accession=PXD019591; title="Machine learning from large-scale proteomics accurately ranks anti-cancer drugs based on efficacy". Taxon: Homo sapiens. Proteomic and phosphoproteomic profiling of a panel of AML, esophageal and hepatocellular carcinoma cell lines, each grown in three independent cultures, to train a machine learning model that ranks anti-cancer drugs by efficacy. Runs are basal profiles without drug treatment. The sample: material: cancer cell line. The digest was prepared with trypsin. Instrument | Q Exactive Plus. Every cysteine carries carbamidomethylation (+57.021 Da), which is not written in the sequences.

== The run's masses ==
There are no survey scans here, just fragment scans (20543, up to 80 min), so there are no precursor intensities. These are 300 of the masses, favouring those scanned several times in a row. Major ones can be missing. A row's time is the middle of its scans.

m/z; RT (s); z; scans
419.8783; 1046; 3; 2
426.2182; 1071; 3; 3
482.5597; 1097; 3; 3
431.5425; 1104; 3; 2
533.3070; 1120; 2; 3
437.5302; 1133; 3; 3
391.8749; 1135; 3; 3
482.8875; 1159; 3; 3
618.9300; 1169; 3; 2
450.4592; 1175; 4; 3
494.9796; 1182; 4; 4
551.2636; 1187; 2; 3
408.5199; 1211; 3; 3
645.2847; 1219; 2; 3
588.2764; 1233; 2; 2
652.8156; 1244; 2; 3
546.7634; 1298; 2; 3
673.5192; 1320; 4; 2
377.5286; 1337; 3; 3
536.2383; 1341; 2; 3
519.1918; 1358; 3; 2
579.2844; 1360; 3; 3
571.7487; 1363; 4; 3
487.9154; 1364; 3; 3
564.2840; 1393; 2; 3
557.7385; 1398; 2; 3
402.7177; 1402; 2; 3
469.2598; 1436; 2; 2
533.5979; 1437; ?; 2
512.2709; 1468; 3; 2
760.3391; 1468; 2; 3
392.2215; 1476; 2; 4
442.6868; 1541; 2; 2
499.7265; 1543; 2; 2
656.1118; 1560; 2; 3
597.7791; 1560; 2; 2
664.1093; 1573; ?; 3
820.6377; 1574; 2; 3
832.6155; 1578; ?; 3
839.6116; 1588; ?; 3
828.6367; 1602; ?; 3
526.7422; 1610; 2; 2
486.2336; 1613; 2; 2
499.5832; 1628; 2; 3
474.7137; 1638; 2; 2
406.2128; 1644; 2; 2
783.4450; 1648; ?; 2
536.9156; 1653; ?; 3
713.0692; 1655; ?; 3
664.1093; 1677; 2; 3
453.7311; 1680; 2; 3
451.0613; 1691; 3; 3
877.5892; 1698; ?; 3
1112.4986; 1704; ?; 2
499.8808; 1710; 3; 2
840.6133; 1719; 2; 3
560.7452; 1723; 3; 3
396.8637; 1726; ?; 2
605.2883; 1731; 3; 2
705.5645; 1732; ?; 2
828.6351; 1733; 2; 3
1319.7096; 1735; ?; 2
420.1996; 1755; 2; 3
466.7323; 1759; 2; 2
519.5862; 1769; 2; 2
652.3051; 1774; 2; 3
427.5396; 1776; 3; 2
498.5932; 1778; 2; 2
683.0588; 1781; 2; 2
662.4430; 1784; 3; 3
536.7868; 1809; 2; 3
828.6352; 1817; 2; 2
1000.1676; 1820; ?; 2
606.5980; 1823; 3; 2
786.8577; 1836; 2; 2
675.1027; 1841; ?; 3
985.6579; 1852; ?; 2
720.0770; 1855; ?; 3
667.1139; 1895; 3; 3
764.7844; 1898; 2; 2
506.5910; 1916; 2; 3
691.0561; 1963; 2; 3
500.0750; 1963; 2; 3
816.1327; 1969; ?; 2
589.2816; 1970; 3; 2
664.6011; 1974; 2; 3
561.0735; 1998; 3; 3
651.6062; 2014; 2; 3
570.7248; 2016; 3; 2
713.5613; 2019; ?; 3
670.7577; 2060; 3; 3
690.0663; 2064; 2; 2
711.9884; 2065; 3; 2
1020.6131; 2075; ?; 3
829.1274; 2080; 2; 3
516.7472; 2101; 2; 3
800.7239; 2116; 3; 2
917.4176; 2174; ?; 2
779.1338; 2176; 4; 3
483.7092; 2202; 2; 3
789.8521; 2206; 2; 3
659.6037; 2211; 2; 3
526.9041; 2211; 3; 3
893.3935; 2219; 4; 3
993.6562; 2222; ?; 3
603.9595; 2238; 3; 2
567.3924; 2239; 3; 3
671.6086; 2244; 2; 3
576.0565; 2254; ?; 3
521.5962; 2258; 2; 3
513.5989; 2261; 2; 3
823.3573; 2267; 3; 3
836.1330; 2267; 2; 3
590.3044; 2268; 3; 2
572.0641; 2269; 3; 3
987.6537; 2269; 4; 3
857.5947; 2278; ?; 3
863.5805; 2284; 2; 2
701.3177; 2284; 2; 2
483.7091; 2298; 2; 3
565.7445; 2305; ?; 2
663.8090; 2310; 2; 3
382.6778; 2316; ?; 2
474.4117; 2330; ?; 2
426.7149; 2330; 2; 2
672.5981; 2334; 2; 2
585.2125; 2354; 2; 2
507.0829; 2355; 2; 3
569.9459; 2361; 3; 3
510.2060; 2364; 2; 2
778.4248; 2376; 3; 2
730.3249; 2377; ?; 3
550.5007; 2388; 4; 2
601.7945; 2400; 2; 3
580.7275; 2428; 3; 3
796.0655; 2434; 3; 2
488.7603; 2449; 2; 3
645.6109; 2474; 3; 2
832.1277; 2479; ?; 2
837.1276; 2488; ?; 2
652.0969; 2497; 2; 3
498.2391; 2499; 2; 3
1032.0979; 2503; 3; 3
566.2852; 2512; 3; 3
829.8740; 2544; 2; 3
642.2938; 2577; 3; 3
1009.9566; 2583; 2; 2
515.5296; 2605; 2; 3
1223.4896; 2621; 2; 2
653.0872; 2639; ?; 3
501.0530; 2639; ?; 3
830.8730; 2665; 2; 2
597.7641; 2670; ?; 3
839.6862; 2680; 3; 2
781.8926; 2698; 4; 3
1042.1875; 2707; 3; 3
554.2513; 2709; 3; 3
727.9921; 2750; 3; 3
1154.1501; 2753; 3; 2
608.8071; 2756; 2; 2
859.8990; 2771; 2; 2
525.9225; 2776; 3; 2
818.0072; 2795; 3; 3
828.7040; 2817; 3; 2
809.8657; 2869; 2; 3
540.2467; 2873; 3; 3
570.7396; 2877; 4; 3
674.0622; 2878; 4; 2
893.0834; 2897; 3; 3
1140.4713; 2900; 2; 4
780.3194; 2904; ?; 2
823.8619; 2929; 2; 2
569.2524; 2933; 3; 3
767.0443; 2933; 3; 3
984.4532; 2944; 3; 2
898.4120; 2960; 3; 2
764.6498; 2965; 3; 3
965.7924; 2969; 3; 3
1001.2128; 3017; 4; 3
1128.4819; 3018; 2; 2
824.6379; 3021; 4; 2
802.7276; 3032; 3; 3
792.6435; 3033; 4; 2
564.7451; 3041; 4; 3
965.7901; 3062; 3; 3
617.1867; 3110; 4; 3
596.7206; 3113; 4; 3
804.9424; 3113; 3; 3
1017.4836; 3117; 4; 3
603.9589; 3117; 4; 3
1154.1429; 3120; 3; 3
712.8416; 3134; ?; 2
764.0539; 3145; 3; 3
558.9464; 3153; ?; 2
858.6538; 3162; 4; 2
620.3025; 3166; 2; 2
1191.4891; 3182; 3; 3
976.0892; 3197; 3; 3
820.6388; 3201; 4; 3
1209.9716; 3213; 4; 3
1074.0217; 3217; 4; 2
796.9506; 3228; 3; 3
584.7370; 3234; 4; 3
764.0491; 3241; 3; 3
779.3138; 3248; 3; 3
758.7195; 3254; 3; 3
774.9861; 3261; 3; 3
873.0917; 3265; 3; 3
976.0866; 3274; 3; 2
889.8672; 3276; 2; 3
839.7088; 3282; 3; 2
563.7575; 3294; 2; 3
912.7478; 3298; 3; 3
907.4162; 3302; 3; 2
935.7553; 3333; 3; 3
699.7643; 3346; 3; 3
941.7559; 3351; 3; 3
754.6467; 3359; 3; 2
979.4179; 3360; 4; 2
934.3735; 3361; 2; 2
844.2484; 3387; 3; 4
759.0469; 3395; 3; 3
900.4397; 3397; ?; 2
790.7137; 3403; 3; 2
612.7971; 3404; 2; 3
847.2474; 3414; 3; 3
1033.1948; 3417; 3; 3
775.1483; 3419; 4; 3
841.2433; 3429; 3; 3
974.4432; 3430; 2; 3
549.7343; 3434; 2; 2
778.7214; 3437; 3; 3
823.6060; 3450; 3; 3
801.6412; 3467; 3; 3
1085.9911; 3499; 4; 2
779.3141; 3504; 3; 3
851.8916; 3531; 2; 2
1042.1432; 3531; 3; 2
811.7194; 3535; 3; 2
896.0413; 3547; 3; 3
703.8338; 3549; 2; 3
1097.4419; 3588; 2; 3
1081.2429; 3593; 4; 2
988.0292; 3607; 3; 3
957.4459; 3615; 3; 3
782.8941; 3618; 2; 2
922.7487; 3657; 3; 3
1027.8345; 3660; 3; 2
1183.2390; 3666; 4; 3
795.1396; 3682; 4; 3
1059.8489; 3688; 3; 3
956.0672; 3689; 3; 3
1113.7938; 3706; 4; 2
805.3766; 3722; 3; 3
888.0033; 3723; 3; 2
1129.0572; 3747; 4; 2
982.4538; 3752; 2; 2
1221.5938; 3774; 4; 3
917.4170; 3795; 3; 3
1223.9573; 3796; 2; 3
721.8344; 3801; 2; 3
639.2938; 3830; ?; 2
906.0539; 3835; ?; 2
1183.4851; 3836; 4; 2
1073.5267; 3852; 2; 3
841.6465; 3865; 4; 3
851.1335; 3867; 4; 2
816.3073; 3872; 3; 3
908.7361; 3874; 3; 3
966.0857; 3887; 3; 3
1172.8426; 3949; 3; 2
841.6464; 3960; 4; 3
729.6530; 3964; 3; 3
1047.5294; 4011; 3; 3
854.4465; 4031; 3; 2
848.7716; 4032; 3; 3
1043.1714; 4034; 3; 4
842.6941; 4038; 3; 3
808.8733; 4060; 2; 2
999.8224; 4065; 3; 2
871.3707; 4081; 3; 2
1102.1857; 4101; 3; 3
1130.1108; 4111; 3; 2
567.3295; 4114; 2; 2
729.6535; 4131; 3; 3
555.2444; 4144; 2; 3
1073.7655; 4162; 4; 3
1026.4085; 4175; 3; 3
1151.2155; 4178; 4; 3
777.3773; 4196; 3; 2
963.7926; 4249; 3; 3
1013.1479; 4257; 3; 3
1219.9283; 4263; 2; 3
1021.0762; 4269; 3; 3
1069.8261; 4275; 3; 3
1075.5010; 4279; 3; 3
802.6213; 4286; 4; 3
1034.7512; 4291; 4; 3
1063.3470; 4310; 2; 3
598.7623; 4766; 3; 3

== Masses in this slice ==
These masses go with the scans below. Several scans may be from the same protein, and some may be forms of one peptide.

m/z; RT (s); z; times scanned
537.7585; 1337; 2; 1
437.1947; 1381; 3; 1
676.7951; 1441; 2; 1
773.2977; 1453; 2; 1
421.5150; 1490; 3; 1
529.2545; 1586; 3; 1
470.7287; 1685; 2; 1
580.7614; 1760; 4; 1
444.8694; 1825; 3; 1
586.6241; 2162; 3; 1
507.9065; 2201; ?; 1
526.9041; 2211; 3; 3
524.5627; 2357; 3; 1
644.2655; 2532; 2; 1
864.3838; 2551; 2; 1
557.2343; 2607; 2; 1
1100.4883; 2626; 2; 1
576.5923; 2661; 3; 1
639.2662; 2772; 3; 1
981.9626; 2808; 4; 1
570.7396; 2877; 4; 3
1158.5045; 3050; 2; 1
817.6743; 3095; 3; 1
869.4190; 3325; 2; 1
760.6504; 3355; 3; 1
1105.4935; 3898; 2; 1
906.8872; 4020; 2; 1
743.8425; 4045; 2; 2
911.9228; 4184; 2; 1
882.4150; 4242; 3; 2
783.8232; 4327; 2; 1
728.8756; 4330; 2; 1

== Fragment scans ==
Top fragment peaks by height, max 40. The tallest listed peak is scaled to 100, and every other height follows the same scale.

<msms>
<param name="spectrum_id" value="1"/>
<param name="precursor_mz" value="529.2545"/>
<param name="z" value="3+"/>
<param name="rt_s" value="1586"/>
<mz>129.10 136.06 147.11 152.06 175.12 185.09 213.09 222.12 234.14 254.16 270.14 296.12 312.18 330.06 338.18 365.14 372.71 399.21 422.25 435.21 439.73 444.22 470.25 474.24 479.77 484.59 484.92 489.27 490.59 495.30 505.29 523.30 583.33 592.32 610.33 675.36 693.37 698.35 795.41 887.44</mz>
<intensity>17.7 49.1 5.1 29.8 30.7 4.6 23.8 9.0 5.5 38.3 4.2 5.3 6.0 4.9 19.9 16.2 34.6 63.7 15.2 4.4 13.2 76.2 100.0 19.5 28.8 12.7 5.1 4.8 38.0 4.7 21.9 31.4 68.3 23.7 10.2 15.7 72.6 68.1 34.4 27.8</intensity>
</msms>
Assigned peaks:
175.12: y1 +R
312.18: y2 +H
399.21: y3 +S
470.25: y4 +A
583.33: y5 +L
698.35: y6 +D
795.41: y7 +P
254.16: b2 +PR
422.25: b4 +PA
523.30: b5 +T
610.33: b6 +S
439.73: y8-H3PO4 2+
505.29: b5-H2O
592.32: b6-H2O
693.37: b7-H3PO4
495.30: a5
185.09: int. PD-CO
213.09: int. PD
270.14: int. PAT
First choice: PRPATST(+79.97)PDLASHR
Match confidence: 98%

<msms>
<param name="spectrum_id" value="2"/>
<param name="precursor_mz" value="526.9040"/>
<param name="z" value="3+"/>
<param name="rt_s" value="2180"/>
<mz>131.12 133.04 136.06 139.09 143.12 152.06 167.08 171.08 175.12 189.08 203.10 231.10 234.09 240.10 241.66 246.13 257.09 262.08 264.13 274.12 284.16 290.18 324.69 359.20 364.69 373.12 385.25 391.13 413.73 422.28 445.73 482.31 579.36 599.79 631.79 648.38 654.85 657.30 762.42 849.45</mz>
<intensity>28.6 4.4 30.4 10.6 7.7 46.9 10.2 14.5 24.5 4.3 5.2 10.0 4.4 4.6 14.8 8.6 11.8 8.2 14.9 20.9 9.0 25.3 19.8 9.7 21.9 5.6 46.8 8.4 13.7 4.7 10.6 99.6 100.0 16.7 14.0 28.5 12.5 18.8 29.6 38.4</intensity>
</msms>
Assigned peaks:
175.12: y1 +R
385.25: y3 +PI
482.31: y4 +P
241.66: y4 2+
579.36: y5 +P
290.18: y5 2+
274.12: b2 +IC
648.38: y6-H3PO4
324.69: y6-H3PO4 2+
762.42: y7-H3PO4
849.45: y8-H3PO4
246.13: a2
203.10: int. TE-CO
231.10: int. TE
234.09: int. CT-CO
262.08: int. CT
373.12: int. CTE-H2O
391.13: int. CTE
133.04: immonium C(cam)
First choice: ICTEQSNS(+79.97)PPPIR
Match confidence: 99%

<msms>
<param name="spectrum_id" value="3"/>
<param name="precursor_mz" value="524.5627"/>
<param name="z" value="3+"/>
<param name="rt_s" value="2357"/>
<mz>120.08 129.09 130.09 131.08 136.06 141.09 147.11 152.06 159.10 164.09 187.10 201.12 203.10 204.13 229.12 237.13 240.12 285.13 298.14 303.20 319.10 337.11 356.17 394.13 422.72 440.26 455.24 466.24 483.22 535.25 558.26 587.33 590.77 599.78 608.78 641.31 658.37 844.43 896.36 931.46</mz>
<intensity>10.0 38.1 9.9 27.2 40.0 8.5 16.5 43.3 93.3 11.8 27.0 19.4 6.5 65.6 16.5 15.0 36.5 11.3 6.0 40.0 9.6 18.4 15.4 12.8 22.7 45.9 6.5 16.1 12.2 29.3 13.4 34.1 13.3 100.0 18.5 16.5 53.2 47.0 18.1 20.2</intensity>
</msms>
Assigned peaks:
147.11: y1 +K
204.13: y2 +G
303.20: y3 +V
440.26: y4 +H
587.33: y5 +F
658.37: y6 +A
844.43: y8 +GE
422.72: y8 2+
931.46: y9 +S
466.24: y9 2+
130.09: y1-NH3
608.78: y12-H3PO4 2+
131.08: a2
201.12: int. VE-CO
229.12: int. VE
237.13: int. HV
285.13: int. FH
356.17: int. AFH
455.24: int. AFHV
120.08: immonium F
First choice: ASVES(+79.97)SSGEAFHVGK
Match confidence: 75%
Also possible: AS(+79.97)VESSSGEAFHVGK (prob. 15%); ASVESS(+79.97)SGEAFHVGK (prob. 10%)
The site of the modification is ambiguous.

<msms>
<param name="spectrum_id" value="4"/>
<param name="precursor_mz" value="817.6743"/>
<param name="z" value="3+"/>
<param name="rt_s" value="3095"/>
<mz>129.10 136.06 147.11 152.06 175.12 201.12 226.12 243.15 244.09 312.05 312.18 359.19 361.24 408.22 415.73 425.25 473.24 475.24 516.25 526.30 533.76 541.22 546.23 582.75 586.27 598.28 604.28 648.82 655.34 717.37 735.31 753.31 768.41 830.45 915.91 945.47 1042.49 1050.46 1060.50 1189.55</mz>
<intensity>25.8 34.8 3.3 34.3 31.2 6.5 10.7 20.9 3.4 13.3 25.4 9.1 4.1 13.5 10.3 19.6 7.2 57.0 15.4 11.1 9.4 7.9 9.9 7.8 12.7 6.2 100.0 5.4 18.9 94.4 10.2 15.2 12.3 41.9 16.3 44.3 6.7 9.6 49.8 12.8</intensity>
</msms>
Assigned peaks:
175.12: y1 +R
312.18: y2 +H
475.24: y3 +Y
604.28: y4 +E
717.37: y5 +L
359.19: y5 2+
830.45: y6 +L
415.73: y6 2+
945.47: y7 +D
473.24: y7 2+
1060.50: y8 +D
1189.55: y9 +E
243.15: b2 +KN
753.31: b6
586.27: y4-H2O
1042.49: y8-H2O
915.91: y15-H3PO4 2+
226.12: b2-NH3
425.25: b4-H3PO4
526.30: b5-H3PO4
655.34: b6-H3PO4
735.31: b6-H2O
1050.46: b9-H3PO4
582.75: b10-H3PO4 2+
244.09: int. NE
First choice: KNS(+79.97)ITEIS(+79.97)DNEDDLLEYHR
Match confidence: 98%

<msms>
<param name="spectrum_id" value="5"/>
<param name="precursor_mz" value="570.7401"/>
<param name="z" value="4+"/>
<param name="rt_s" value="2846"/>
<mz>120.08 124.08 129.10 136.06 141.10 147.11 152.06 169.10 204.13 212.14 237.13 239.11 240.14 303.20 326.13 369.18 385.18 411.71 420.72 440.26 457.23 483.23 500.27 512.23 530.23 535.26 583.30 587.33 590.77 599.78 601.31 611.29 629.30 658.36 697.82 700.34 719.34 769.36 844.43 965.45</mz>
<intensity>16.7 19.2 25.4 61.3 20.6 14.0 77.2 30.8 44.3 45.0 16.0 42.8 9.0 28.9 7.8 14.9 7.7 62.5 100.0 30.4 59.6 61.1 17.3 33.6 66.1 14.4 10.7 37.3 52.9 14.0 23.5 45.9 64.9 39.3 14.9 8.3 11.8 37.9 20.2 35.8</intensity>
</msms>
Assigned peaks:
147.11: y1 +K
204.13: y2 +G
303.20: y3 +V
440.26: y4 +H
587.33: y5 +F
658.36: y6 +A
844.43: y8 +GE
239.11: b2 +HT
530.23: b5 +FSG
629.30: b6 +V
700.34: b7 +A
129.10: y1-H2O
457.23: y9-H3PO4 2+
512.23: b5-H2O
611.29: b6-H2O
769.36: b8-H3PO4
385.18: b8-H3PO4 2+
601.31: a6
237.13: int. HV
120.08: immonium F
First choice: HTFSGVAS(+79.97)VESSS(+79.97)GEAFHVGK
Match confidence: 45%
Also possible: HTFSGVASVES(+79.97)SS(+79.97)GEAFHVGK (prob. 20%); HTFSGVAS(+79.97)VES(+79.97)SSGEAFHVGK (prob. 10%); HTFSGVASVESS(+79.97)S(+79.97)GEAFHVGK (prob. 10%)
The site of the modification is ambiguous.

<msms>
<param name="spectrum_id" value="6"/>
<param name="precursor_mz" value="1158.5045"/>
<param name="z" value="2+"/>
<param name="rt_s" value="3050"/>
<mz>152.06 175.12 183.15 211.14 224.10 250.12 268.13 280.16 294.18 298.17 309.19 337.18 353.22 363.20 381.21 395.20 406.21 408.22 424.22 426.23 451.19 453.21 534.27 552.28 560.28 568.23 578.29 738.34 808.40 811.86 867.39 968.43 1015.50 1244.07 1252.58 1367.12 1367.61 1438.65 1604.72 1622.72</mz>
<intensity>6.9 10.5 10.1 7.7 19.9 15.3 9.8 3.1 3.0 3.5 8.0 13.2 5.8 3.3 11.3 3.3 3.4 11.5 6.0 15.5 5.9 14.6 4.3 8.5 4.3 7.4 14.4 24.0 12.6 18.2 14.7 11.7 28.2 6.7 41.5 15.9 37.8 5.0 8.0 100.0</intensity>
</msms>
Assigned peaks:
175.12: y1 +R
453.21: y3 +YD
568.23: y4 +D
738.34: y6 +GL
968.43: y8 +TE
1252.58: y11 +GVQ
1367.61: y12 +N(+0.98)
1438.65: y13 +A
1622.72: y15 +PS
811.86: y15 2+
1604.72: y15-H2O
268.13: b3-H3PO4
381.21: b4-H3PO4
183.15: int. PL-CO
211.14: int. PL
280.16: int. PLS-H2O
298.17: int. PLS
426.23: int. PLSQ
First choice: S(+79.97)TPLSQPSAN(+0.98)GVQTEGLDYDR
Match confidence: 90%

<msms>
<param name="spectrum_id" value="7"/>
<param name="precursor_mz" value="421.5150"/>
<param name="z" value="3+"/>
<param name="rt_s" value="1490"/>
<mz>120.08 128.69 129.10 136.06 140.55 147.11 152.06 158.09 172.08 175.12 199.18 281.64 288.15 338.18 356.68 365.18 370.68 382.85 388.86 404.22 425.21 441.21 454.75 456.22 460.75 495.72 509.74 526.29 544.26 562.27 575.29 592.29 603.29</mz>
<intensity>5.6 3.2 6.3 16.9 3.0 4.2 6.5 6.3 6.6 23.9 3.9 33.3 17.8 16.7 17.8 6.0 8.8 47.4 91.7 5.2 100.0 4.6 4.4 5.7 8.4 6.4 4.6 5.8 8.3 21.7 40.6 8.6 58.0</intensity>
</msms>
Assigned peaks:
175.12: y1 +R
338.18: y2 +Y
425.21: y3 +S
562.27: y4 +H
281.64: y4 2+
158.09: y1-NH3
544.26: y4-H2O
456.22: b4-H3PO4
603.29: b5-H3PO4
370.68: b6-H3PO4 2+
495.72: b8-H3PO4 2+
388.86: precursor-H3PO4 3+
120.08: immonium F
First choice: RTES(+79.97)FHSYR
Match confidence: 60%
Also possible: RT(+79.97)ESFHSYR (prob. 40%)
The site of the modification is ambiguous.

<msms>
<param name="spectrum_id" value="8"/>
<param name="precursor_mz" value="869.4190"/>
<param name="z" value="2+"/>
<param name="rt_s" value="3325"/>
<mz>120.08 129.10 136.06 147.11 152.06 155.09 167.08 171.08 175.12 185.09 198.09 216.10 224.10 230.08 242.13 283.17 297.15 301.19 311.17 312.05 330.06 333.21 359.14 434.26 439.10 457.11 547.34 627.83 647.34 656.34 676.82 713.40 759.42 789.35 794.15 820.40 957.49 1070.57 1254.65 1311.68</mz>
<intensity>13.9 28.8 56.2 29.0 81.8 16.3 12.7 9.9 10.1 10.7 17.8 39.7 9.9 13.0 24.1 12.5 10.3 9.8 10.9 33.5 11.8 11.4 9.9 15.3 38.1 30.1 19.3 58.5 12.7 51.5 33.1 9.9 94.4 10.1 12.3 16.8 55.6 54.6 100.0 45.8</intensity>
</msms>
Assigned peaks:
147.11: y1 +K
333.21: y3 +SV
434.26: y4 +T
547.34: y5 +L
759.42: y7 +PD
676.82: y12 2+
216.10: b3 +GAS
129.10: y1-H2O
957.49: y9-H3PO4
1070.57: y10-H3PO4
1254.65: y12-H3PO4
627.83: y12-H3PO4 2+
1311.68: y13-H3PO4
656.34: y13-H3PO4 2+
198.09: b3-H2O
311.17: b4-H2O
167.08: int. PS-H2O
185.09: int. PS
First choice: GASLGPSIS(+79.97)EPDLTSVK
Match confidence: 99%

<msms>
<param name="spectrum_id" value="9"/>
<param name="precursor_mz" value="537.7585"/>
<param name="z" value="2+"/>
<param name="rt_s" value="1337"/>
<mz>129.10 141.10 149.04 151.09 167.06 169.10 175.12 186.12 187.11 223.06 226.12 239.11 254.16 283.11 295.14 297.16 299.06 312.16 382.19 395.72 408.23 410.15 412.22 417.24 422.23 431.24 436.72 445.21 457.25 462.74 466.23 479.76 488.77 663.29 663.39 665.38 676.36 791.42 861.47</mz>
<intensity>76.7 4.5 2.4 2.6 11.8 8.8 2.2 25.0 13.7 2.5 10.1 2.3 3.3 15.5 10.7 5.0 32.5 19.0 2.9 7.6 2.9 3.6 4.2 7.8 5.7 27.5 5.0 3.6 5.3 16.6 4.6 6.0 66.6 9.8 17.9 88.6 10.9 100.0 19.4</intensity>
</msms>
Assigned peaks:
187.11: y2 +AP
412.22: y4 +PQ
665.38: y6 +PR
186.12: b2 +GK
410.15: b4 +GS(+79.97)
663.29: b6 +PR
297.16: y3-H2O
791.42: y8-H3PO4
169.10: b2-NH3
226.12: b3-NH3
312.16: b4-H3PO4
395.72: b8-H3PO4 2+
861.47: b9-H3PO4
431.24: b9-H3PO4 2+
488.77: precursor-H3PO4 2+
254.16: int. PR
First choice: GKGS(+79.97)PRPQAP
Match confidence: 99%

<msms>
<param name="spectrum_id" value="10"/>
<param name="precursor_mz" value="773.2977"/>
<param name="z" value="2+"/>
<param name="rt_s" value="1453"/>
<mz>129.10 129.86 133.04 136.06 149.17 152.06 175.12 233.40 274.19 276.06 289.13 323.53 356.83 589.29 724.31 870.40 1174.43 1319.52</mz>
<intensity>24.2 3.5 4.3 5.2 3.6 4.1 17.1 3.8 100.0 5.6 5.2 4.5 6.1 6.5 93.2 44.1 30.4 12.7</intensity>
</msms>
Assigned peaks:
175.12: y1 +R
274.19: y2 +V
589.29: y5 +AED
289.13: b2 +KC
870.40: y8-H3PO4
1319.52: y12-H3PO4
1174.43: b11-H3PO4
724.31: precursor-H3PO4 2+
276.06: int. CD
133.04: immonium C(cam)
First choice: KCDSSPDS(+79.97)AEDVR
Match confidence: 90%

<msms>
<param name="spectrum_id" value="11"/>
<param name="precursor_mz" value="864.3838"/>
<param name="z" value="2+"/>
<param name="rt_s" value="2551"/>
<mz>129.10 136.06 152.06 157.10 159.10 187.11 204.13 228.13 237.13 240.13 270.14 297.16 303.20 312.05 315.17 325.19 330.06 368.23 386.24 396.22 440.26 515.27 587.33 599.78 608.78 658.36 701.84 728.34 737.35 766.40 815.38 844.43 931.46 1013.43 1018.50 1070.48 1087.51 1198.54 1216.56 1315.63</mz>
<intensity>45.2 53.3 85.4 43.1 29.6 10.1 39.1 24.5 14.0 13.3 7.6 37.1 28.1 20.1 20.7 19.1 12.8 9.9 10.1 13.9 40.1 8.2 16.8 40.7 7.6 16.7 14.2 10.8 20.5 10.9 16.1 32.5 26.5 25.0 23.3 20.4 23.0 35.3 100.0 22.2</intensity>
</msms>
Assigned peaks:
204.13: y2 +GK
303.20: y3 +V
440.26: y4 +H
587.33: y5 +F
658.36: y6 +A
844.43: y8 +GE
931.46: y9 +S
1018.50: y10 +S
157.10: b2 +GV
228.13: b3 +A
315.17: b4 +S
187.11: y2-NH3
1087.51: y11-H3PO4
1216.56: y12-H3PO4
608.78: y12-H3PO4 2+
1315.63: y13-H3PO4
737.35: y15-H3PO4 2+
297.16: b4-H2O
396.22: b5-H2O
129.10: a2
237.13: int. HV
First choice: GVASVES(+79.97)SSGEAFHVGK
Match confidence: 98%

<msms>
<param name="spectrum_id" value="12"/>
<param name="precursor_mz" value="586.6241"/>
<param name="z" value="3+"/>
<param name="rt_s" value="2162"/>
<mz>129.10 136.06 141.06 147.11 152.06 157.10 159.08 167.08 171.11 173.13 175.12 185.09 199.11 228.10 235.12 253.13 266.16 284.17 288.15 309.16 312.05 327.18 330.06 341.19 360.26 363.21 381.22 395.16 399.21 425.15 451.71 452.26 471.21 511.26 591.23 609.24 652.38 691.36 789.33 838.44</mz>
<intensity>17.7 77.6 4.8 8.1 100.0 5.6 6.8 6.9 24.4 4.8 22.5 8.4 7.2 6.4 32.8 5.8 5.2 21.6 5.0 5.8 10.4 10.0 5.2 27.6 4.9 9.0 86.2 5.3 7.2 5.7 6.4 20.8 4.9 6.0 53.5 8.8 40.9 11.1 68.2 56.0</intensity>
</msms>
Assigned peaks:
147.11: y1 +K
284.17: y2 +H
381.22: y3 +P
452.26: y4 +A
652.38: y6 +SL
838.44: y8 +GE
425.15: b3 +TRS(+79.97)
609.24: b5 +PS
129.10: y1-H2O
266.16: y2-H2O
363.21: y3-H2O
327.18: b3-H3PO4
511.26: b5-H3PO4
591.23: b5-H2O
789.33: b7-H2O
395.16: b7-H2O 2+
451.71: b8-H2O 2+
157.10: int. PS-CO
167.08: int. PS-H2O
171.11: int. LG
185.09: int. PS
199.11: int. PT
235.12: int. PH
First choice: TRS(+79.97)PSPTLGESLAPHK
Match confidence: 85%
Also possible: T(+79.97)RSPSPTLGESLAPHK (prob. 10%)
The site of the modification is ambiguous.

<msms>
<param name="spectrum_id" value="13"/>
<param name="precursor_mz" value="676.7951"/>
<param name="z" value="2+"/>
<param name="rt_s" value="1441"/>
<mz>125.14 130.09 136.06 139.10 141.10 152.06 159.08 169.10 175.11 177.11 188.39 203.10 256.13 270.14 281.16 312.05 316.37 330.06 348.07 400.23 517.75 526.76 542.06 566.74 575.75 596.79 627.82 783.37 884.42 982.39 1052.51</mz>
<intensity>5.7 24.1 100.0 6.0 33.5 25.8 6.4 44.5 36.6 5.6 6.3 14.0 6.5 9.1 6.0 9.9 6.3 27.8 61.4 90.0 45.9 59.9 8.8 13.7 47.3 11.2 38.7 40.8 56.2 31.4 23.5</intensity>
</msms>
Assigned peaks:
400.23: y4
982.39: y9
575.75: y11 2+ +PA
203.10: b2 +TT
783.37: y8-H3PO4
884.42: y9-H3PO4
1052.51: y11-H3PO4
526.76: y11-H3PO4 2+
566.74: y11-H2O 2+
175.11: a2
141.10: int. PA-CO
159.08: int. TG
169.10: int. PA
270.14: int. TPA
First choice: TTPATGEQS(+79.97)PGAR
Match confidence: 90%

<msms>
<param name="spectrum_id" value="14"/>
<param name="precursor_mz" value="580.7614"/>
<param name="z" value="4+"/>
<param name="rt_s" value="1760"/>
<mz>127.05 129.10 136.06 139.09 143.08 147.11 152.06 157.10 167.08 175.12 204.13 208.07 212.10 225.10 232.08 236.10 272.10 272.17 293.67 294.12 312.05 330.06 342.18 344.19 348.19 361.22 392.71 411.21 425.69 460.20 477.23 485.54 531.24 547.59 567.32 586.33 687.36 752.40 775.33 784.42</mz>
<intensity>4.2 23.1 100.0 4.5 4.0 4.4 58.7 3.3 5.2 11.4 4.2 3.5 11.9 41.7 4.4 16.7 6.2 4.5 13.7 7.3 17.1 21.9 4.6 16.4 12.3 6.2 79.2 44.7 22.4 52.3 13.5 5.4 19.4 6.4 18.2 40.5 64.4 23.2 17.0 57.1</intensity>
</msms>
Assigned peaks:
147.11: y1 +K
204.13: y2 +G
348.19: y4 +GS
477.23: y5 +E
687.36: y7 +PI
344.19: y7 2+
784.42: y8 +P
392.71: y8 2+
225.10: b2 +SH
129.10: y1-H2O
460.20: y5-NH3
294.12: b3-H3PO4
First choice: SHS(+79.97)FSTHSGDKPSTPPIEGSGK
Match confidence: 30%
Also possible: SHSFSTHS(+79.97)GDKPSTPPIEGSGK (prob. 15%); SHSFS(+79.97)THSGDKPSTPPIEGSGK (prob. 15%); SHSFSTHSGDKPST(+79.97)PPIEGSGK (prob. 10%)
The site of the modification is ambiguous.

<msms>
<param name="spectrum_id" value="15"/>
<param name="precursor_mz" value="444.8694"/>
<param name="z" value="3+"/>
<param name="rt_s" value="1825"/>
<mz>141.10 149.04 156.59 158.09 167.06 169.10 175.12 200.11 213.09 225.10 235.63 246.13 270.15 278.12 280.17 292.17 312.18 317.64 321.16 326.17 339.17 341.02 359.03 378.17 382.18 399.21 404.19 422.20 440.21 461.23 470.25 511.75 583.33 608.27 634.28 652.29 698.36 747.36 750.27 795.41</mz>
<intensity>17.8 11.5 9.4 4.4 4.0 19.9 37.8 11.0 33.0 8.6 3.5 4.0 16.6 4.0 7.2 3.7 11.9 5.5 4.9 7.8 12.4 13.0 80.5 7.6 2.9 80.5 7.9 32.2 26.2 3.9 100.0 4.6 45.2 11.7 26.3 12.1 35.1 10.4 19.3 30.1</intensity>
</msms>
Compared with scan 1, the neutral mass is about 253.16 Da lighter. Recurring here: scan 1's y1, y2, y3, y4, y5, y6 and y7. Moved by the same mass: that scan's b4 to 169.10 (b2 here), b5 to 270.15 (b3 here).
Assigned peaks:
175.12: y1 +R
312.18: y2 +H
156.59: y2 2+
399.21: y3 +S
200.11: y3 2+
470.25: y4 +A
235.63: y4 2+
583.33: y5 +L
292.17: y5 2+
698.36: y6 +D
795.41: y7 +P
169.10: b2 +PA
270.15: b3 +T
750.27: b7
158.09: y1-NH3
382.18: y3-NH3
339.17: b4-H3PO4
440.21: b5-H3PO4
652.29: b7-H3PO4
141.10: a2
213.09: int. PD
225.10: int. SH
326.17: int. PDL
First choice: PATS(+79.97)TPDLASHR
Match confidence: 60%
Also possible: PATST(+79.97)PDLASHR (prob. 30%); PAT(+79.97)STPDLASHR (prob. 5%)
The site of the modification is ambiguous.

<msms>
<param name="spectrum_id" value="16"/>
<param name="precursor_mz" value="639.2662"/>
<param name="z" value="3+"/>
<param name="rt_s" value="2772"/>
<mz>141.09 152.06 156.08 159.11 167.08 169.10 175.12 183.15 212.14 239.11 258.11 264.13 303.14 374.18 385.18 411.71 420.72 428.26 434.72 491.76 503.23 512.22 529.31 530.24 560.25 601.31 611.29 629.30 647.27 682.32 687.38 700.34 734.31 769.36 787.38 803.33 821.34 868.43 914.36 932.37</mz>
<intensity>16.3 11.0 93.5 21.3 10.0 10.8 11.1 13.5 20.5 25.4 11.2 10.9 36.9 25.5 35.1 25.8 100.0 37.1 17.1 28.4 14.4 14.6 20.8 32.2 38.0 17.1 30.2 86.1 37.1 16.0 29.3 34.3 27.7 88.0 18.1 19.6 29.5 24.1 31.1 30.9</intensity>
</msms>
Assigned peaks:
156.08: y1 +H
303.14: y2 +F
374.18: y3 +A
503.23: y4 +E
560.25: y5 +G
647.27: y6 +S
734.31: y7 +S
821.34: y8 +S
239.11: b2 +HT
530.24: b5 +FSG
629.30: b6 +V
700.34: b7 +A
803.33: y8-H2O
932.37: y9-H2O
512.22: b5-H2O
611.29: b6-H2O
769.36: b8-H3PO4
385.18: b8-H3PO4 2+
868.43: b9-H3PO4
434.72: b9-H3PO4 2+
601.31: a6
258.11: int. GEA
First choice: HTFSGVAS(+79.97)VESSSGEAFH
Match confidence: 95%

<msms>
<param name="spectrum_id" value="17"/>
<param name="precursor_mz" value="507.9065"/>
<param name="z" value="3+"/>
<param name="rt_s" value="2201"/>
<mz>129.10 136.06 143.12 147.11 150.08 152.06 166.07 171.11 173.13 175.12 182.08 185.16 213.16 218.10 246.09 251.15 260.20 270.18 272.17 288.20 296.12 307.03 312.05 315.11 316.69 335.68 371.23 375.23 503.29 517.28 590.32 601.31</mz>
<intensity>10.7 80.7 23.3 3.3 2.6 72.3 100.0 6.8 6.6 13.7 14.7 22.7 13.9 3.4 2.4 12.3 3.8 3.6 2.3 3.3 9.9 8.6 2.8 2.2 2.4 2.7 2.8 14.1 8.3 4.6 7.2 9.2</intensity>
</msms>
Assigned peaks:
175.12: y1 +R
288.20: y2 +L
375.23: y3 +S
503.29: y4 +Q
590.32: y5 +S
171.11: b2 +GI
143.12: a2
First choice: GILHTDS(+79.97)QSQSLR
Match confidence: 65%
Also possible: GILHT(+79.97)DSQSQSLR (prob. 30%)
The site of the modification is ambiguous.

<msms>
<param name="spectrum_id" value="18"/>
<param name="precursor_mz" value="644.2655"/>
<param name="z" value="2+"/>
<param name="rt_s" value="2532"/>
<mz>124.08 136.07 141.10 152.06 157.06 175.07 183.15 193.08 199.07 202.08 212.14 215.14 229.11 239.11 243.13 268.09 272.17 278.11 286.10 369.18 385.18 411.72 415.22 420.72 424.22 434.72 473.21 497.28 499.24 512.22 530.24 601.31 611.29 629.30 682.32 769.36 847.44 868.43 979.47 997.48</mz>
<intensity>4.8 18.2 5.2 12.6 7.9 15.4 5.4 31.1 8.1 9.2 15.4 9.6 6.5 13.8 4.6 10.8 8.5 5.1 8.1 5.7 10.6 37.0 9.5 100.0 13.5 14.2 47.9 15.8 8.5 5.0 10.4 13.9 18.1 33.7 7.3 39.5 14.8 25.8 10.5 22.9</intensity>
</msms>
Relative to scan 16, the neutral mass is about 628.26 Da lighter. Recurring here: that scan's b2, b5 and b6. Shifted by that mass: scan 16's y8 to 193.08 (y2 here).
Assigned peaks:
193.08: y2 +SS
239.11: b2 +HT
473.21: b4 +FS
530.24: b5 +G
629.30: b6 +V
175.07: y2-H2O
512.22: b5-H2O
611.29: b6-H2O
682.32: b7-H2O
769.36: b8-H3PO4
385.18: b8-H3PO4 2+
868.43: b9-H3PO4
434.72: b9-H3PO4 2+
997.48: b10-H3PO4
499.24: b10-H3PO4 2+
601.31: a6
First choice: HTFSGVAS(+79.97)VESS
Match confidence: 99%

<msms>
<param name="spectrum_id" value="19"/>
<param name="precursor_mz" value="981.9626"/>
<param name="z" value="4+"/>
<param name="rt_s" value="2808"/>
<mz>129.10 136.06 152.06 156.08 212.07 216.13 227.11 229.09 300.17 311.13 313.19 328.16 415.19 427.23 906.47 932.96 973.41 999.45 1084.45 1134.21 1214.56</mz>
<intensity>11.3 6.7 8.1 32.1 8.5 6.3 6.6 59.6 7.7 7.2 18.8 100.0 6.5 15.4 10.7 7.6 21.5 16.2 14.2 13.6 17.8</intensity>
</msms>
Assigned peaks:
156.08: y1 +H
227.11: y2 +A
415.19: y4 +ST
973.41: y9
1214.56: y11 +LQ
999.45: y18 2+
229.09: b2 +NN
328.16: b3 +V
427.23: b4 +V
1084.45: y10-NH3
212.07: b2-NH3
311.13: b3-NH3
300.17: a3
216.13: int. SK
313.19: int. NVV
First choice: NNVVPSKPGASAISHTVST(+79.97)PELANMQLQGSHNYSTAH
Match confidence: 30%
Also possible: NNVVPSKPGAS(+79.97)AISHTVSTPELANMQLQGSHNYSTAH (prob. 15%); NNVVPSKPGASAIS(+79.97)HTVSTPELANMQLQGSHNYSTAH (prob. 15%); NNVVPS(+79.97)KPGASAISHTVSTPELANMQLQGSHNYSTAH (prob. 10%)
The site of the modification is ambiguous.

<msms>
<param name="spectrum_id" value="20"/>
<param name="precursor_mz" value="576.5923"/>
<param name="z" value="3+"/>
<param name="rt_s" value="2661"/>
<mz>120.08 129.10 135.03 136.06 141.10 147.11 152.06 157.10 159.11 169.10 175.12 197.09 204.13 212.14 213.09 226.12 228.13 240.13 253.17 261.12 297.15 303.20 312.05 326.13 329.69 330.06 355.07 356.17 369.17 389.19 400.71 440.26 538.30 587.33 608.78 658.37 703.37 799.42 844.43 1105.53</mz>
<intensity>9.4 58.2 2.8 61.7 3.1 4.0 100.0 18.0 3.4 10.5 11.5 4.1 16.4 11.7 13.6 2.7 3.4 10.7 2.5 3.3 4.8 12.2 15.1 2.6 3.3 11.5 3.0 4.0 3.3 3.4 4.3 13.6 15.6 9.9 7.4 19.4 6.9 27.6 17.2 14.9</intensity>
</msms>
Assigned peaks:
147.11: y1 +K
204.13: y2 +G
303.20: y3 +V
440.26: y4 +H
587.33: y5 +F
658.37: y6 +A
329.69: y6 2+
844.43: y8 +GE
1105.53: y11 +SSS
157.10: b2 +GV
228.13: b3 +A
608.78: y12-H2O 2+
297.15: b4-H3PO4
129.10: a2
356.17: int. AFH
120.08: immonium F
First choice: GVAS(+79.97)VESSSGEAFHVGK
Match confidence: 35%
Also possible: GVASVES(+79.97)SSGEAFHVGK (prob. 35%); GVASVESS(+79.97)SGEAFHVGK (prob. 15%); GVASVESSS(+79.97)GEAFHVGK (prob. 15%)
The site of the modification is ambiguous.

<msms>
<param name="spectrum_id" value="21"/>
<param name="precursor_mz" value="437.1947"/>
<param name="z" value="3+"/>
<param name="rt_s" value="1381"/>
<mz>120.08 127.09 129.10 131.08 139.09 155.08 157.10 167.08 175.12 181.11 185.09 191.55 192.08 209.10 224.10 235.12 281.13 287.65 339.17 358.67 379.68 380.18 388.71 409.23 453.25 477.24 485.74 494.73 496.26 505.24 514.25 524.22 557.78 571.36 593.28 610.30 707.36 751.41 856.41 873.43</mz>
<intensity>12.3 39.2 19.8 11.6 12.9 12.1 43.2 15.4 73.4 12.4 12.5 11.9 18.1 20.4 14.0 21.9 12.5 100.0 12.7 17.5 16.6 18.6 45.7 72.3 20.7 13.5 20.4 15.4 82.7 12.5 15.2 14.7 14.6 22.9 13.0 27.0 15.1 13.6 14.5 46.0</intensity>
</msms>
Assigned peaks:
175.12: y1 +R
409.23: y3 +PH
496.26: y4 +S
610.30: y5 +N
707.36: y6 +P
185.09: b2 +PS
339.17: b4 +GP
593.28: y5-NH3
873.43: y8-H3PO4
485.74: y9-H3PO4 2+
514.25: y10-H3PO4 2+
557.78: y11-H3PO4 2+
167.08: b2-H2O
224.10: b3-H2O
505.24: b6-H3PO4
157.10: a2
127.09: int. GP-CO
155.08: int. GP
235.12: int. PH
First choice: PSGPPS(+79.97)PNSPHR
Match confidence: 99%

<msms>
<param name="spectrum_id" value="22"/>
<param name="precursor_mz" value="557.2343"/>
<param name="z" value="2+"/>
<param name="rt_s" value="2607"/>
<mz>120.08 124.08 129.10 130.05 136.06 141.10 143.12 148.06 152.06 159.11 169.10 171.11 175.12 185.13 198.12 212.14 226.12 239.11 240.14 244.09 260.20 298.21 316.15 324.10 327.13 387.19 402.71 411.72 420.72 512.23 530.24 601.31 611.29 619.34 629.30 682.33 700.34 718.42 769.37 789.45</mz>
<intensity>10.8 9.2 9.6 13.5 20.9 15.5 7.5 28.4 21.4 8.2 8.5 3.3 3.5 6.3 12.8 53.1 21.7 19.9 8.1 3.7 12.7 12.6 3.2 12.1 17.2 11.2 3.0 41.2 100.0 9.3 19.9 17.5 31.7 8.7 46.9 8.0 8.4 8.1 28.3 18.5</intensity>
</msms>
Relative to scan 18, this peptide measures about 174.06 Da lighter. Shared peaks include that scan's b2, b5 and b6.
Assigned peaks:
148.06: y1 +E
239.11: b2 +HT
530.24: b5 +FSG
629.30: b6 +V
700.34: b7 +A
316.15: y3-H3PO4
387.19: y4-H3PO4
512.23: b5-H2O
611.29: b6-H2O
682.33: b7-H2O
769.37: b8-H3PO4
601.31: a6
120.08: immonium F
First choice: HTFSGVAS(+79.97)VE
Match confidence: 99%

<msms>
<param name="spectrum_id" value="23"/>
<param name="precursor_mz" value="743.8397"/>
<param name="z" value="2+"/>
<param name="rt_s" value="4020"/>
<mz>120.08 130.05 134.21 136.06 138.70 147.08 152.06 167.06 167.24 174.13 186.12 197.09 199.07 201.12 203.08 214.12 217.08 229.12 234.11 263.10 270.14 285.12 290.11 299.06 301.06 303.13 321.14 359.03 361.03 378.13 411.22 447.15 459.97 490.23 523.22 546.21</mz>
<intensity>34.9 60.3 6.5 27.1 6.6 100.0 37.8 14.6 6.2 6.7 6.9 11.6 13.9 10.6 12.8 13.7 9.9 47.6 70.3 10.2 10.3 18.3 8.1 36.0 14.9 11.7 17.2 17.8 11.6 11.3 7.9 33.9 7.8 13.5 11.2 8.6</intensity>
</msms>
Assigned peaks:
147.08: y1 +Q
234.11: y2 +S
321.14: y3 +S
523.22: y5 +MA
229.12: b2 +ID
130.05: y1-NH3
217.08: y2-NH3
303.13: y3-H2O
201.12: a2
203.08: int. MA
263.10: int. DF
378.13: int. DFD
120.08: immonium F
First choice: IDFDSVSSIMASSQ
Match confidence: 90%

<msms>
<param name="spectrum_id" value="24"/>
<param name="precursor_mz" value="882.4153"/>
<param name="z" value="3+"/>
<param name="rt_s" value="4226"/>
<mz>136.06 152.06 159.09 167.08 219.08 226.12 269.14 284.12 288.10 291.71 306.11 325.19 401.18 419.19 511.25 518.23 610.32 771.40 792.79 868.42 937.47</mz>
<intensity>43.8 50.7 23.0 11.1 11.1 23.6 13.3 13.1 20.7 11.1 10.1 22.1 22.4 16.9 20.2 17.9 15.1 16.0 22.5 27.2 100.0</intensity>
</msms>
Assigned peaks:
771.40: y7
518.23: y9 2+ +PS(+79.97)
219.08: b2 +SM
306.11: b3 +S
419.19: b4 +L
937.47: y9-H3PO4
288.10: b3-H2O
401.18: b4-H2O
226.12: int. PQ
284.12: int. PGE
325.19: int. PQV
610.32: int. PTSPQV
159.09: immonium W
First choice: SMSLIPTSPQVPGEWPS(+79.97)PEELGAR
Match confidence: 60%

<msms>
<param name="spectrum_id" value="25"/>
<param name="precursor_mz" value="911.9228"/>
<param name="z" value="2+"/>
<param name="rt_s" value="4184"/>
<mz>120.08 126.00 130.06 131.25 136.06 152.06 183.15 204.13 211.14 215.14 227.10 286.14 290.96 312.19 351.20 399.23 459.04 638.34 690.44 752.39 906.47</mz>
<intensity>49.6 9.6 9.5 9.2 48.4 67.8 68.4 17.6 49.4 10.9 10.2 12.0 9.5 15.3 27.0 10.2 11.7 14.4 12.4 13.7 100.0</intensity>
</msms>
Assigned peaks:
204.13: y2 +GK
351.20: y3 +F
638.34: y6 +SSL
752.39: y7 +N
906.47: y9 +PG
211.14: b2 +PL
312.19: b3 +T
183.15: a2
215.14: int. LT
120.08: immonium F
First choice: PLTGFSFS(+79.97)PGNSSLFGK
Match confidence: 70%
Also possible: PLTGFS(+79.97)FSPGNSSLFGK (prob. 20%)
The site of the modification is ambiguous.

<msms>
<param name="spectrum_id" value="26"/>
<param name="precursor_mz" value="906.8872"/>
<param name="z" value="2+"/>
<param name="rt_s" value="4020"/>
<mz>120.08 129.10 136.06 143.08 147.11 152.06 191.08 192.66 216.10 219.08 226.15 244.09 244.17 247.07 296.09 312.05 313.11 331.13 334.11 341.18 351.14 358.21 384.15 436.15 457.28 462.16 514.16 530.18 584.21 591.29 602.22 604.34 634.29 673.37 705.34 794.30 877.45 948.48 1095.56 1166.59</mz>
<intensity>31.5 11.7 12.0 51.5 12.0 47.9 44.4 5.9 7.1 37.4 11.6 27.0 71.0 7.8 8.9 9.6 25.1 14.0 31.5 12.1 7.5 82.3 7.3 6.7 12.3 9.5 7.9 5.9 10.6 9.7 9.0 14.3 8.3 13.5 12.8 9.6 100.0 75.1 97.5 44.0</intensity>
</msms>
Assigned peaks:
147.11: y1 +K
244.17: y2 +P
358.21: y3 +N
457.28: y4 +V
604.34: y5 +F
219.08: b2 +SM
334.11: b3 +D
462.16: b4 +Q
129.10: y1-H2O
226.15: y2-H2O
341.18: y3-NH3
673.37: y6-H3PO4
877.45: y8-H3PO4
948.48: y9-H3PO4
1095.56: y10-H3PO4
1166.59: y11-H3PO4
602.22: b6-H2O
191.08: a2
216.10: int. QS
244.09: int. DQ
247.07: int. MD
313.11: int. DQS-H2O
331.13: int. DQS
120.08: immonium F
First choice: SMDQSAFAGFS(+79.97)FVNPK
Match confidence: 99%

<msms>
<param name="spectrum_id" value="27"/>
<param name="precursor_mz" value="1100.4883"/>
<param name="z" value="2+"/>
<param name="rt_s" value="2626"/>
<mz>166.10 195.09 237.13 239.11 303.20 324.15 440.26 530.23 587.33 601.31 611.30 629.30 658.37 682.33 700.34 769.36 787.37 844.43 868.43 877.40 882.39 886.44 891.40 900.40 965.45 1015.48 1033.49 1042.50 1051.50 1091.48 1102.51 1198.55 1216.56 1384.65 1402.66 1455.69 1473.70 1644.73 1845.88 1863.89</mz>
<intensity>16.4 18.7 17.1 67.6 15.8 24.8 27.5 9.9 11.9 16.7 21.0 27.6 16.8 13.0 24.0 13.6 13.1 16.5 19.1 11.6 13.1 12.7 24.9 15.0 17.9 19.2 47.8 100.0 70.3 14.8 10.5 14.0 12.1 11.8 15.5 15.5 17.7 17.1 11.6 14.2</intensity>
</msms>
Against scan 16, the neutral mass is about 284.19 Da heavier. The peaks in common include that scan's b2, b5, b6 and b7. Shifted by that mass: that scan's y1 to 440.26 (y4 here), y2 to 587.33 (y5 here), y3 to 658.37 (y6 here), y5 to 844.43 (y8 here).
Assigned peaks:
303.20: y3 +VGK
440.26: y4 +H
587.33: y5 +F
658.37: y6 +A
844.43: y8 +GE
239.11: b2 +HT
530.23: b5 +FSG
629.30: b6 +V
700.34: b7 +A
787.37: b8 +S
886.44: b9 +V
1015.48: b10 +E
1102.51: b11 +S
1216.56: y12-H3PO4
1402.66: y14-H3PO4
1473.70: y15-H3PO4
1863.89: y19-H3PO4
611.30: b6-H2O
682.33: b7-H2O
769.36: b8-H2O
868.43: b9-H2O
900.40: b18-H3PO4 2+
601.31: a6
1051.50: precursor-H3PO4 2+
1091.48: precursor-H2O 2+
237.13: int. HV
First choice: HTFSGVASVESSS(+79.97)GEAFHVGK
Match confidence: 70%
Also possible: HTFSGVASVESS(+79.97)SGEAFHVGK (prob. 25%)
The site of the modification is ambiguous.

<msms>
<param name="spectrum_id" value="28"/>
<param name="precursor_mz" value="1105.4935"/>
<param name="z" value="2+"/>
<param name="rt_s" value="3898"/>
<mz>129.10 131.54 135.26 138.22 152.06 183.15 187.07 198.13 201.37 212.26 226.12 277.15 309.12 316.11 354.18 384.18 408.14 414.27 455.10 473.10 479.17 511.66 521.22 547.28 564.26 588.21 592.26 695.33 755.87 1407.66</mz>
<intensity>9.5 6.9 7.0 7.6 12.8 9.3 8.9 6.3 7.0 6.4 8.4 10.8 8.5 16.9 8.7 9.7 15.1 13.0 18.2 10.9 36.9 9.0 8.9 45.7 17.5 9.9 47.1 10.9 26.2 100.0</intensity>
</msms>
Assigned peaks:
547.28: y5
187.07: b2 +AD
316.11: b3 +E
479.17: b4 +Y
592.26: b5 +L
1407.66: y13-H3PO4
564.26: a5
226.12: int. PQ
277.15: int. YL
354.18: int. PQQ
408.14: int. DEY
521.22: int. DEYL
First choice: ADEYLIPQQGFFSS(+79.97)PSTSR
Match confidence: 75%
Also possible: ADEYLIPQQGFFS(+79.97)SPSTSR (prob. 10%)
The site of the modification is ambiguous.

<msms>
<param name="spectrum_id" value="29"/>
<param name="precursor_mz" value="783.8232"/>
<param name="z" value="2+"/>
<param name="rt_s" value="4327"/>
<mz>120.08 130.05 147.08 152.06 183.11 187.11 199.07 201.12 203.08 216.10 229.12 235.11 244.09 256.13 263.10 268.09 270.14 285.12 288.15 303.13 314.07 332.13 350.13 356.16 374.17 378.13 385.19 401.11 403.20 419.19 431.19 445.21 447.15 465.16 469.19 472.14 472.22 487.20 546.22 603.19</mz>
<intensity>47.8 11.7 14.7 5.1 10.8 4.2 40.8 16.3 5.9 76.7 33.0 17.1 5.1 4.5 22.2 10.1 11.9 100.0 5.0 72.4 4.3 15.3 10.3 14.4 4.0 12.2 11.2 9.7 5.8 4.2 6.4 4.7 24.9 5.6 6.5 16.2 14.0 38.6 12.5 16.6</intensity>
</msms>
Compared with scan 23, the neutral mass is about 79.97 Da heavier. Shared peaks include scan 23's b2 and y1. Shifted by that mass: that scan's y2 to 314.07, y3 to 401.11, y5 to 603.19.
Assigned peaks:
147.08: y1 +Q
314.07: y2 +S(+79.97)
401.11: y3 +S
472.14: y4 +A
603.19: y5 +M
229.12: b2 +ID
130.05: y1-NH3
216.10: y2-H3PO4
303.13: y3-H3PO4
374.17: y4-H3PO4
201.12: a2
187.11: int. SV
203.08: int. MA
235.11: int. DF-CO
263.10: int. DF
270.14: int. SSI-H2O
288.15: int. SSI
332.13: int. FDS-H2O
350.13: int. FDS
378.13: int. DFD
419.19: int. SSIM
465.16: int. DFDS
120.08: immonium F
First choice: IDFDSVSSIMASS(+79.97)Q
Match confidence: 90%

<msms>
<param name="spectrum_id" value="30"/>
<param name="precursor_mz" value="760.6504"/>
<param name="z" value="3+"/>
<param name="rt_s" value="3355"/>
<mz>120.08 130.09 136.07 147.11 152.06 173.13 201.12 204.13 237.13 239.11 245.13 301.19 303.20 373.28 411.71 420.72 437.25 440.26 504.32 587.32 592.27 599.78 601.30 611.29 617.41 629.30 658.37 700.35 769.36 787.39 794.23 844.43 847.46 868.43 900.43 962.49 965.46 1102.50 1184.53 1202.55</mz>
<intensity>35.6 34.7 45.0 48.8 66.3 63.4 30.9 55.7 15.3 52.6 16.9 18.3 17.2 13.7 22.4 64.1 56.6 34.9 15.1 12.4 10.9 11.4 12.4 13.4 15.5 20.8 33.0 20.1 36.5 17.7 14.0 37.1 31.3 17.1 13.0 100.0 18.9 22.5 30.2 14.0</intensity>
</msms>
Assigned peaks:
147.11: y1 +K
204.13: y2 +G
303.20: y3 +V
440.26: y4 +H
658.37: y6 +AF
844.43: y8 +GE
239.11: b2 +HT
629.30: b6
700.35: b7 +A
130.09: y1-NH3
611.29: b6-H2O
769.36: b8-H3PO4
868.43: b9-H3PO4
120.08: immonium F
First choice: HTFSGVAS(+79.97)VES(+79.97)SSGEAFHVGK
Match confidence: 25%
Also possible: HTFSGVASVES(+79.97)S(+79.97)SGEAFHVGK (prob. 20%); HTFSGVASVES(+79.97)SS(+79.97)GEAFHVGK (prob. 15%); HTFSGVAS(+79.97)VESS(+79.97)SGEAFHVGK (prob. 15%)
The site of the modification is ambiguous.

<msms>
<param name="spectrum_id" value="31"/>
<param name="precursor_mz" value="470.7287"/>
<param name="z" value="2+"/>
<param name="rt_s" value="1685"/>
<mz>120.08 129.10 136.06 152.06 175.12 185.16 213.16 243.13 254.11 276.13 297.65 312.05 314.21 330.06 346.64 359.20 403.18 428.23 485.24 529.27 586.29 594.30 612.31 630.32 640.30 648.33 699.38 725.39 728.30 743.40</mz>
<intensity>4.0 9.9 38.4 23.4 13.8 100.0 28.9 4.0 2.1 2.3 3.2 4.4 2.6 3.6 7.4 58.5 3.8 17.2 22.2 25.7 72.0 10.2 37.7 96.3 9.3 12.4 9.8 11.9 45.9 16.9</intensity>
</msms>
Assigned peaks:
175.12: y1 +R
359.20: y3 +PS
728.30: y6 +TTS(+79.97)
213.16: b2 +VL
314.21: b3 +T
428.23: y4-H3PO4
529.27: y5-H3PO4
630.32: y6-H3PO4
743.40: y7-H3PO4
185.16: a2
First choice: VLTTS(+79.97)PSR
Match confidence: 95%

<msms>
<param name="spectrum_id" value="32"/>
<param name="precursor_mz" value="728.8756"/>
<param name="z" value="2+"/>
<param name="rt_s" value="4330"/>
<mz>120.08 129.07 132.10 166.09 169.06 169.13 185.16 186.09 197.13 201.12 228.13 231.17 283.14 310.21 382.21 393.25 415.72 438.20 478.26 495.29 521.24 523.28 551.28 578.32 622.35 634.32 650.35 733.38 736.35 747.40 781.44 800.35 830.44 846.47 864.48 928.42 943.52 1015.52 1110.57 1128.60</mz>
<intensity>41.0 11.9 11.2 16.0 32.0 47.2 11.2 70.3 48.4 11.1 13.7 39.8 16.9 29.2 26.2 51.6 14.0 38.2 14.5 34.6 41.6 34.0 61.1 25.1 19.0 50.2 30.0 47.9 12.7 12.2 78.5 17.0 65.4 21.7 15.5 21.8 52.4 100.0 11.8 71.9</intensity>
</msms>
Assigned peaks:
132.10: y1 +I
231.17: y2 +V
781.44: y7
186.09: b2 +GQ
283.14: b3 +P
382.21: b4 +V
495.29: b5 +L
864.48: y8-H3PO4
169.06: b2-NH3
478.26: b5-NH3
578.32: b6-H3PO4
1015.52: b10-H3PO4
1128.60: b11-H3PO4
310.21: int. PVL
438.20: int. PPDQ
551.28: int. PPDQL
650.35: int. PPDQLV
First choice: GQPVLT(+79.97)PPDQLVI
Match confidence: 99%

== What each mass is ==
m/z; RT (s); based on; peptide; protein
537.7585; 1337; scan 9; GKGS(+79.97)PRPQAP; NOLC1
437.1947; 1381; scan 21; PSGPPS(+79.97)PNSPHR; CDC42BPB
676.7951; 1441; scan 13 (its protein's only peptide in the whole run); TTPATGEQS(+79.97)PGAR; WWP2 (rests on one peptide)
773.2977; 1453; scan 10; KCDSSPDS(+79.97)AEDVR; AHSG of Bos taurus, a contaminant
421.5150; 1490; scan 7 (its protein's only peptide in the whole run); RTES(+79.97)FHSYR (site uncertain); KCTD3 (rests on one peptide)
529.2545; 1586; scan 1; PRPATST(+79.97)PDLASHR; PTPN14
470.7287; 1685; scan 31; VLTTS(+79.97)PSR; PHLDB1
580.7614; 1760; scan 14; SHS(+79.97)FSTHSGDKPSTPPIEGSGK (only a guess); NCKAP5, if the peptide is right
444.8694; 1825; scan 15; PATS(+79.97)TPDLASHR (site uncertain); PTPN14
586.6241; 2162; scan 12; TRS(+79.97)PSPTLGESLAPHK (site uncertain); PHLDB1
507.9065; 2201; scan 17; GILHTDS(+79.97)QSQSLR (site uncertain); PTPN14
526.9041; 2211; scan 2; ICTEQSNS(+79.97)PPPIR; PTPN14
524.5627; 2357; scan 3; ASVES(+79.97)SSGEAFHVGK (site uncertain); AHSG of Bos taurus, a contaminant
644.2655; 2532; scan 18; HTFSGVAS(+79.97)VESS; AHSG of Bos taurus, a contaminant
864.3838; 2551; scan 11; GVASVES(+79.97)SSGEAFHVGK; AHSG of Bos taurus, a contaminant
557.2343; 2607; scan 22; HTFSGVAS(+79.97)VE; AHSG of Bos taurus, a contaminant
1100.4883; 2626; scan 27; HTFSGVASVESSS(+79.97)GEAFHVGK (site uncertain); AHSG of Bos taurus, a contaminant
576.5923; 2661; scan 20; GVAS(+79.97)VESSSGEAFHVGK (site uncertain); AHSG of Bos taurus, a contaminant
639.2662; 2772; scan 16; HTFSGVAS(+79.97)VESSSGEAFH; AHSG of Bos taurus, a contaminant
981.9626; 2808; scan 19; NNVVPSKPGASAISHTVST(+79.97)PELANMQLQGSHNYSTAH (only a guess); PTPN14, if the peptide is right
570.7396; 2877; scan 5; HTFSGVAS(+79.97)VESSS(+79.97)GEAFHVGK (site uncertain); AHSG of Bos taurus, a contaminant
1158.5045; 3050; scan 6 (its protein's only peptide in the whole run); S(+79.97)TPLSQPSAN(+0.98)GVQTEGLDYDR; ENAH (rests on one peptide)
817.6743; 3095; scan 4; KNS(+79.97)ITEIS(+79.97)DNEDDLLEYHR; PHLDB1
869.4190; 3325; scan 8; GASLGPSIS(+79.97)EPDLTSVK; PTPN14
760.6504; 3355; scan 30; HTFSGVAS(+79.97)VES(+79.97)SSGEAFHVGK (only a guess); AHSG of Bos taurus, a contaminant, if the peptide is right
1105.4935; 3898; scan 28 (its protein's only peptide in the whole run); ADEYLIPQQGFFSS(+79.97)PSTSR (site uncertain); EGFR (rests on one peptide)
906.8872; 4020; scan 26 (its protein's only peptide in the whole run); SMDQSAFAGFS(+79.97)FVNPK; PRKCD (rests on one peptide)
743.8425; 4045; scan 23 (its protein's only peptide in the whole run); IDFDSVSSIMASSQ; EIF3K (rests on one peptide)
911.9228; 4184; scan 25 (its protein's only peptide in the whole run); PLTGFSFS(+79.97)PGNSSLFGK (site uncertain); NUP50 (rests on one peptide)
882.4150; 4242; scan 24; SMSLIPTSPQVPGEWPS(+79.97)PEELGAR (uncertain); SAMD4B, if the peptide is right
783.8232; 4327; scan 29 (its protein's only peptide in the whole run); IDFDSVSSIMASS(+79.97)Q; EIF3K (rests on one peptide)
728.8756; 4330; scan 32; GQPVLT(+79.97)PPDQLVI; PRKCA

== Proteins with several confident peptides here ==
- Scans 1, 2, 8, 15 and 17: 5 peptides of Tyrosine-protein phosphatase non-receptor type 14 (PTPN14, Q15678). These scans cover residues 307-319, 455-467, 573-586 and 801-817 of its 1187 residues. Scan 19 may belong here too.
- Scans 3, 5, 10, 11, 16, 18, 20, 22 and 27: 7 peptides of Alpha-2-HS-glycoprotein (AHSG, P12763, Bos taurus), a common contaminant. These scans cover residues 131-143 and 313-333 of its 359 residues. Scan 30 may belong here too.
- Scans 4, 12 and 31: 3 peptides of Pleckstrin homology-like domain family B member 1 (PHLDB1, Q86UU1). These scans cover residues 415-422, 516-531 and 576-594 of its 1377 residues.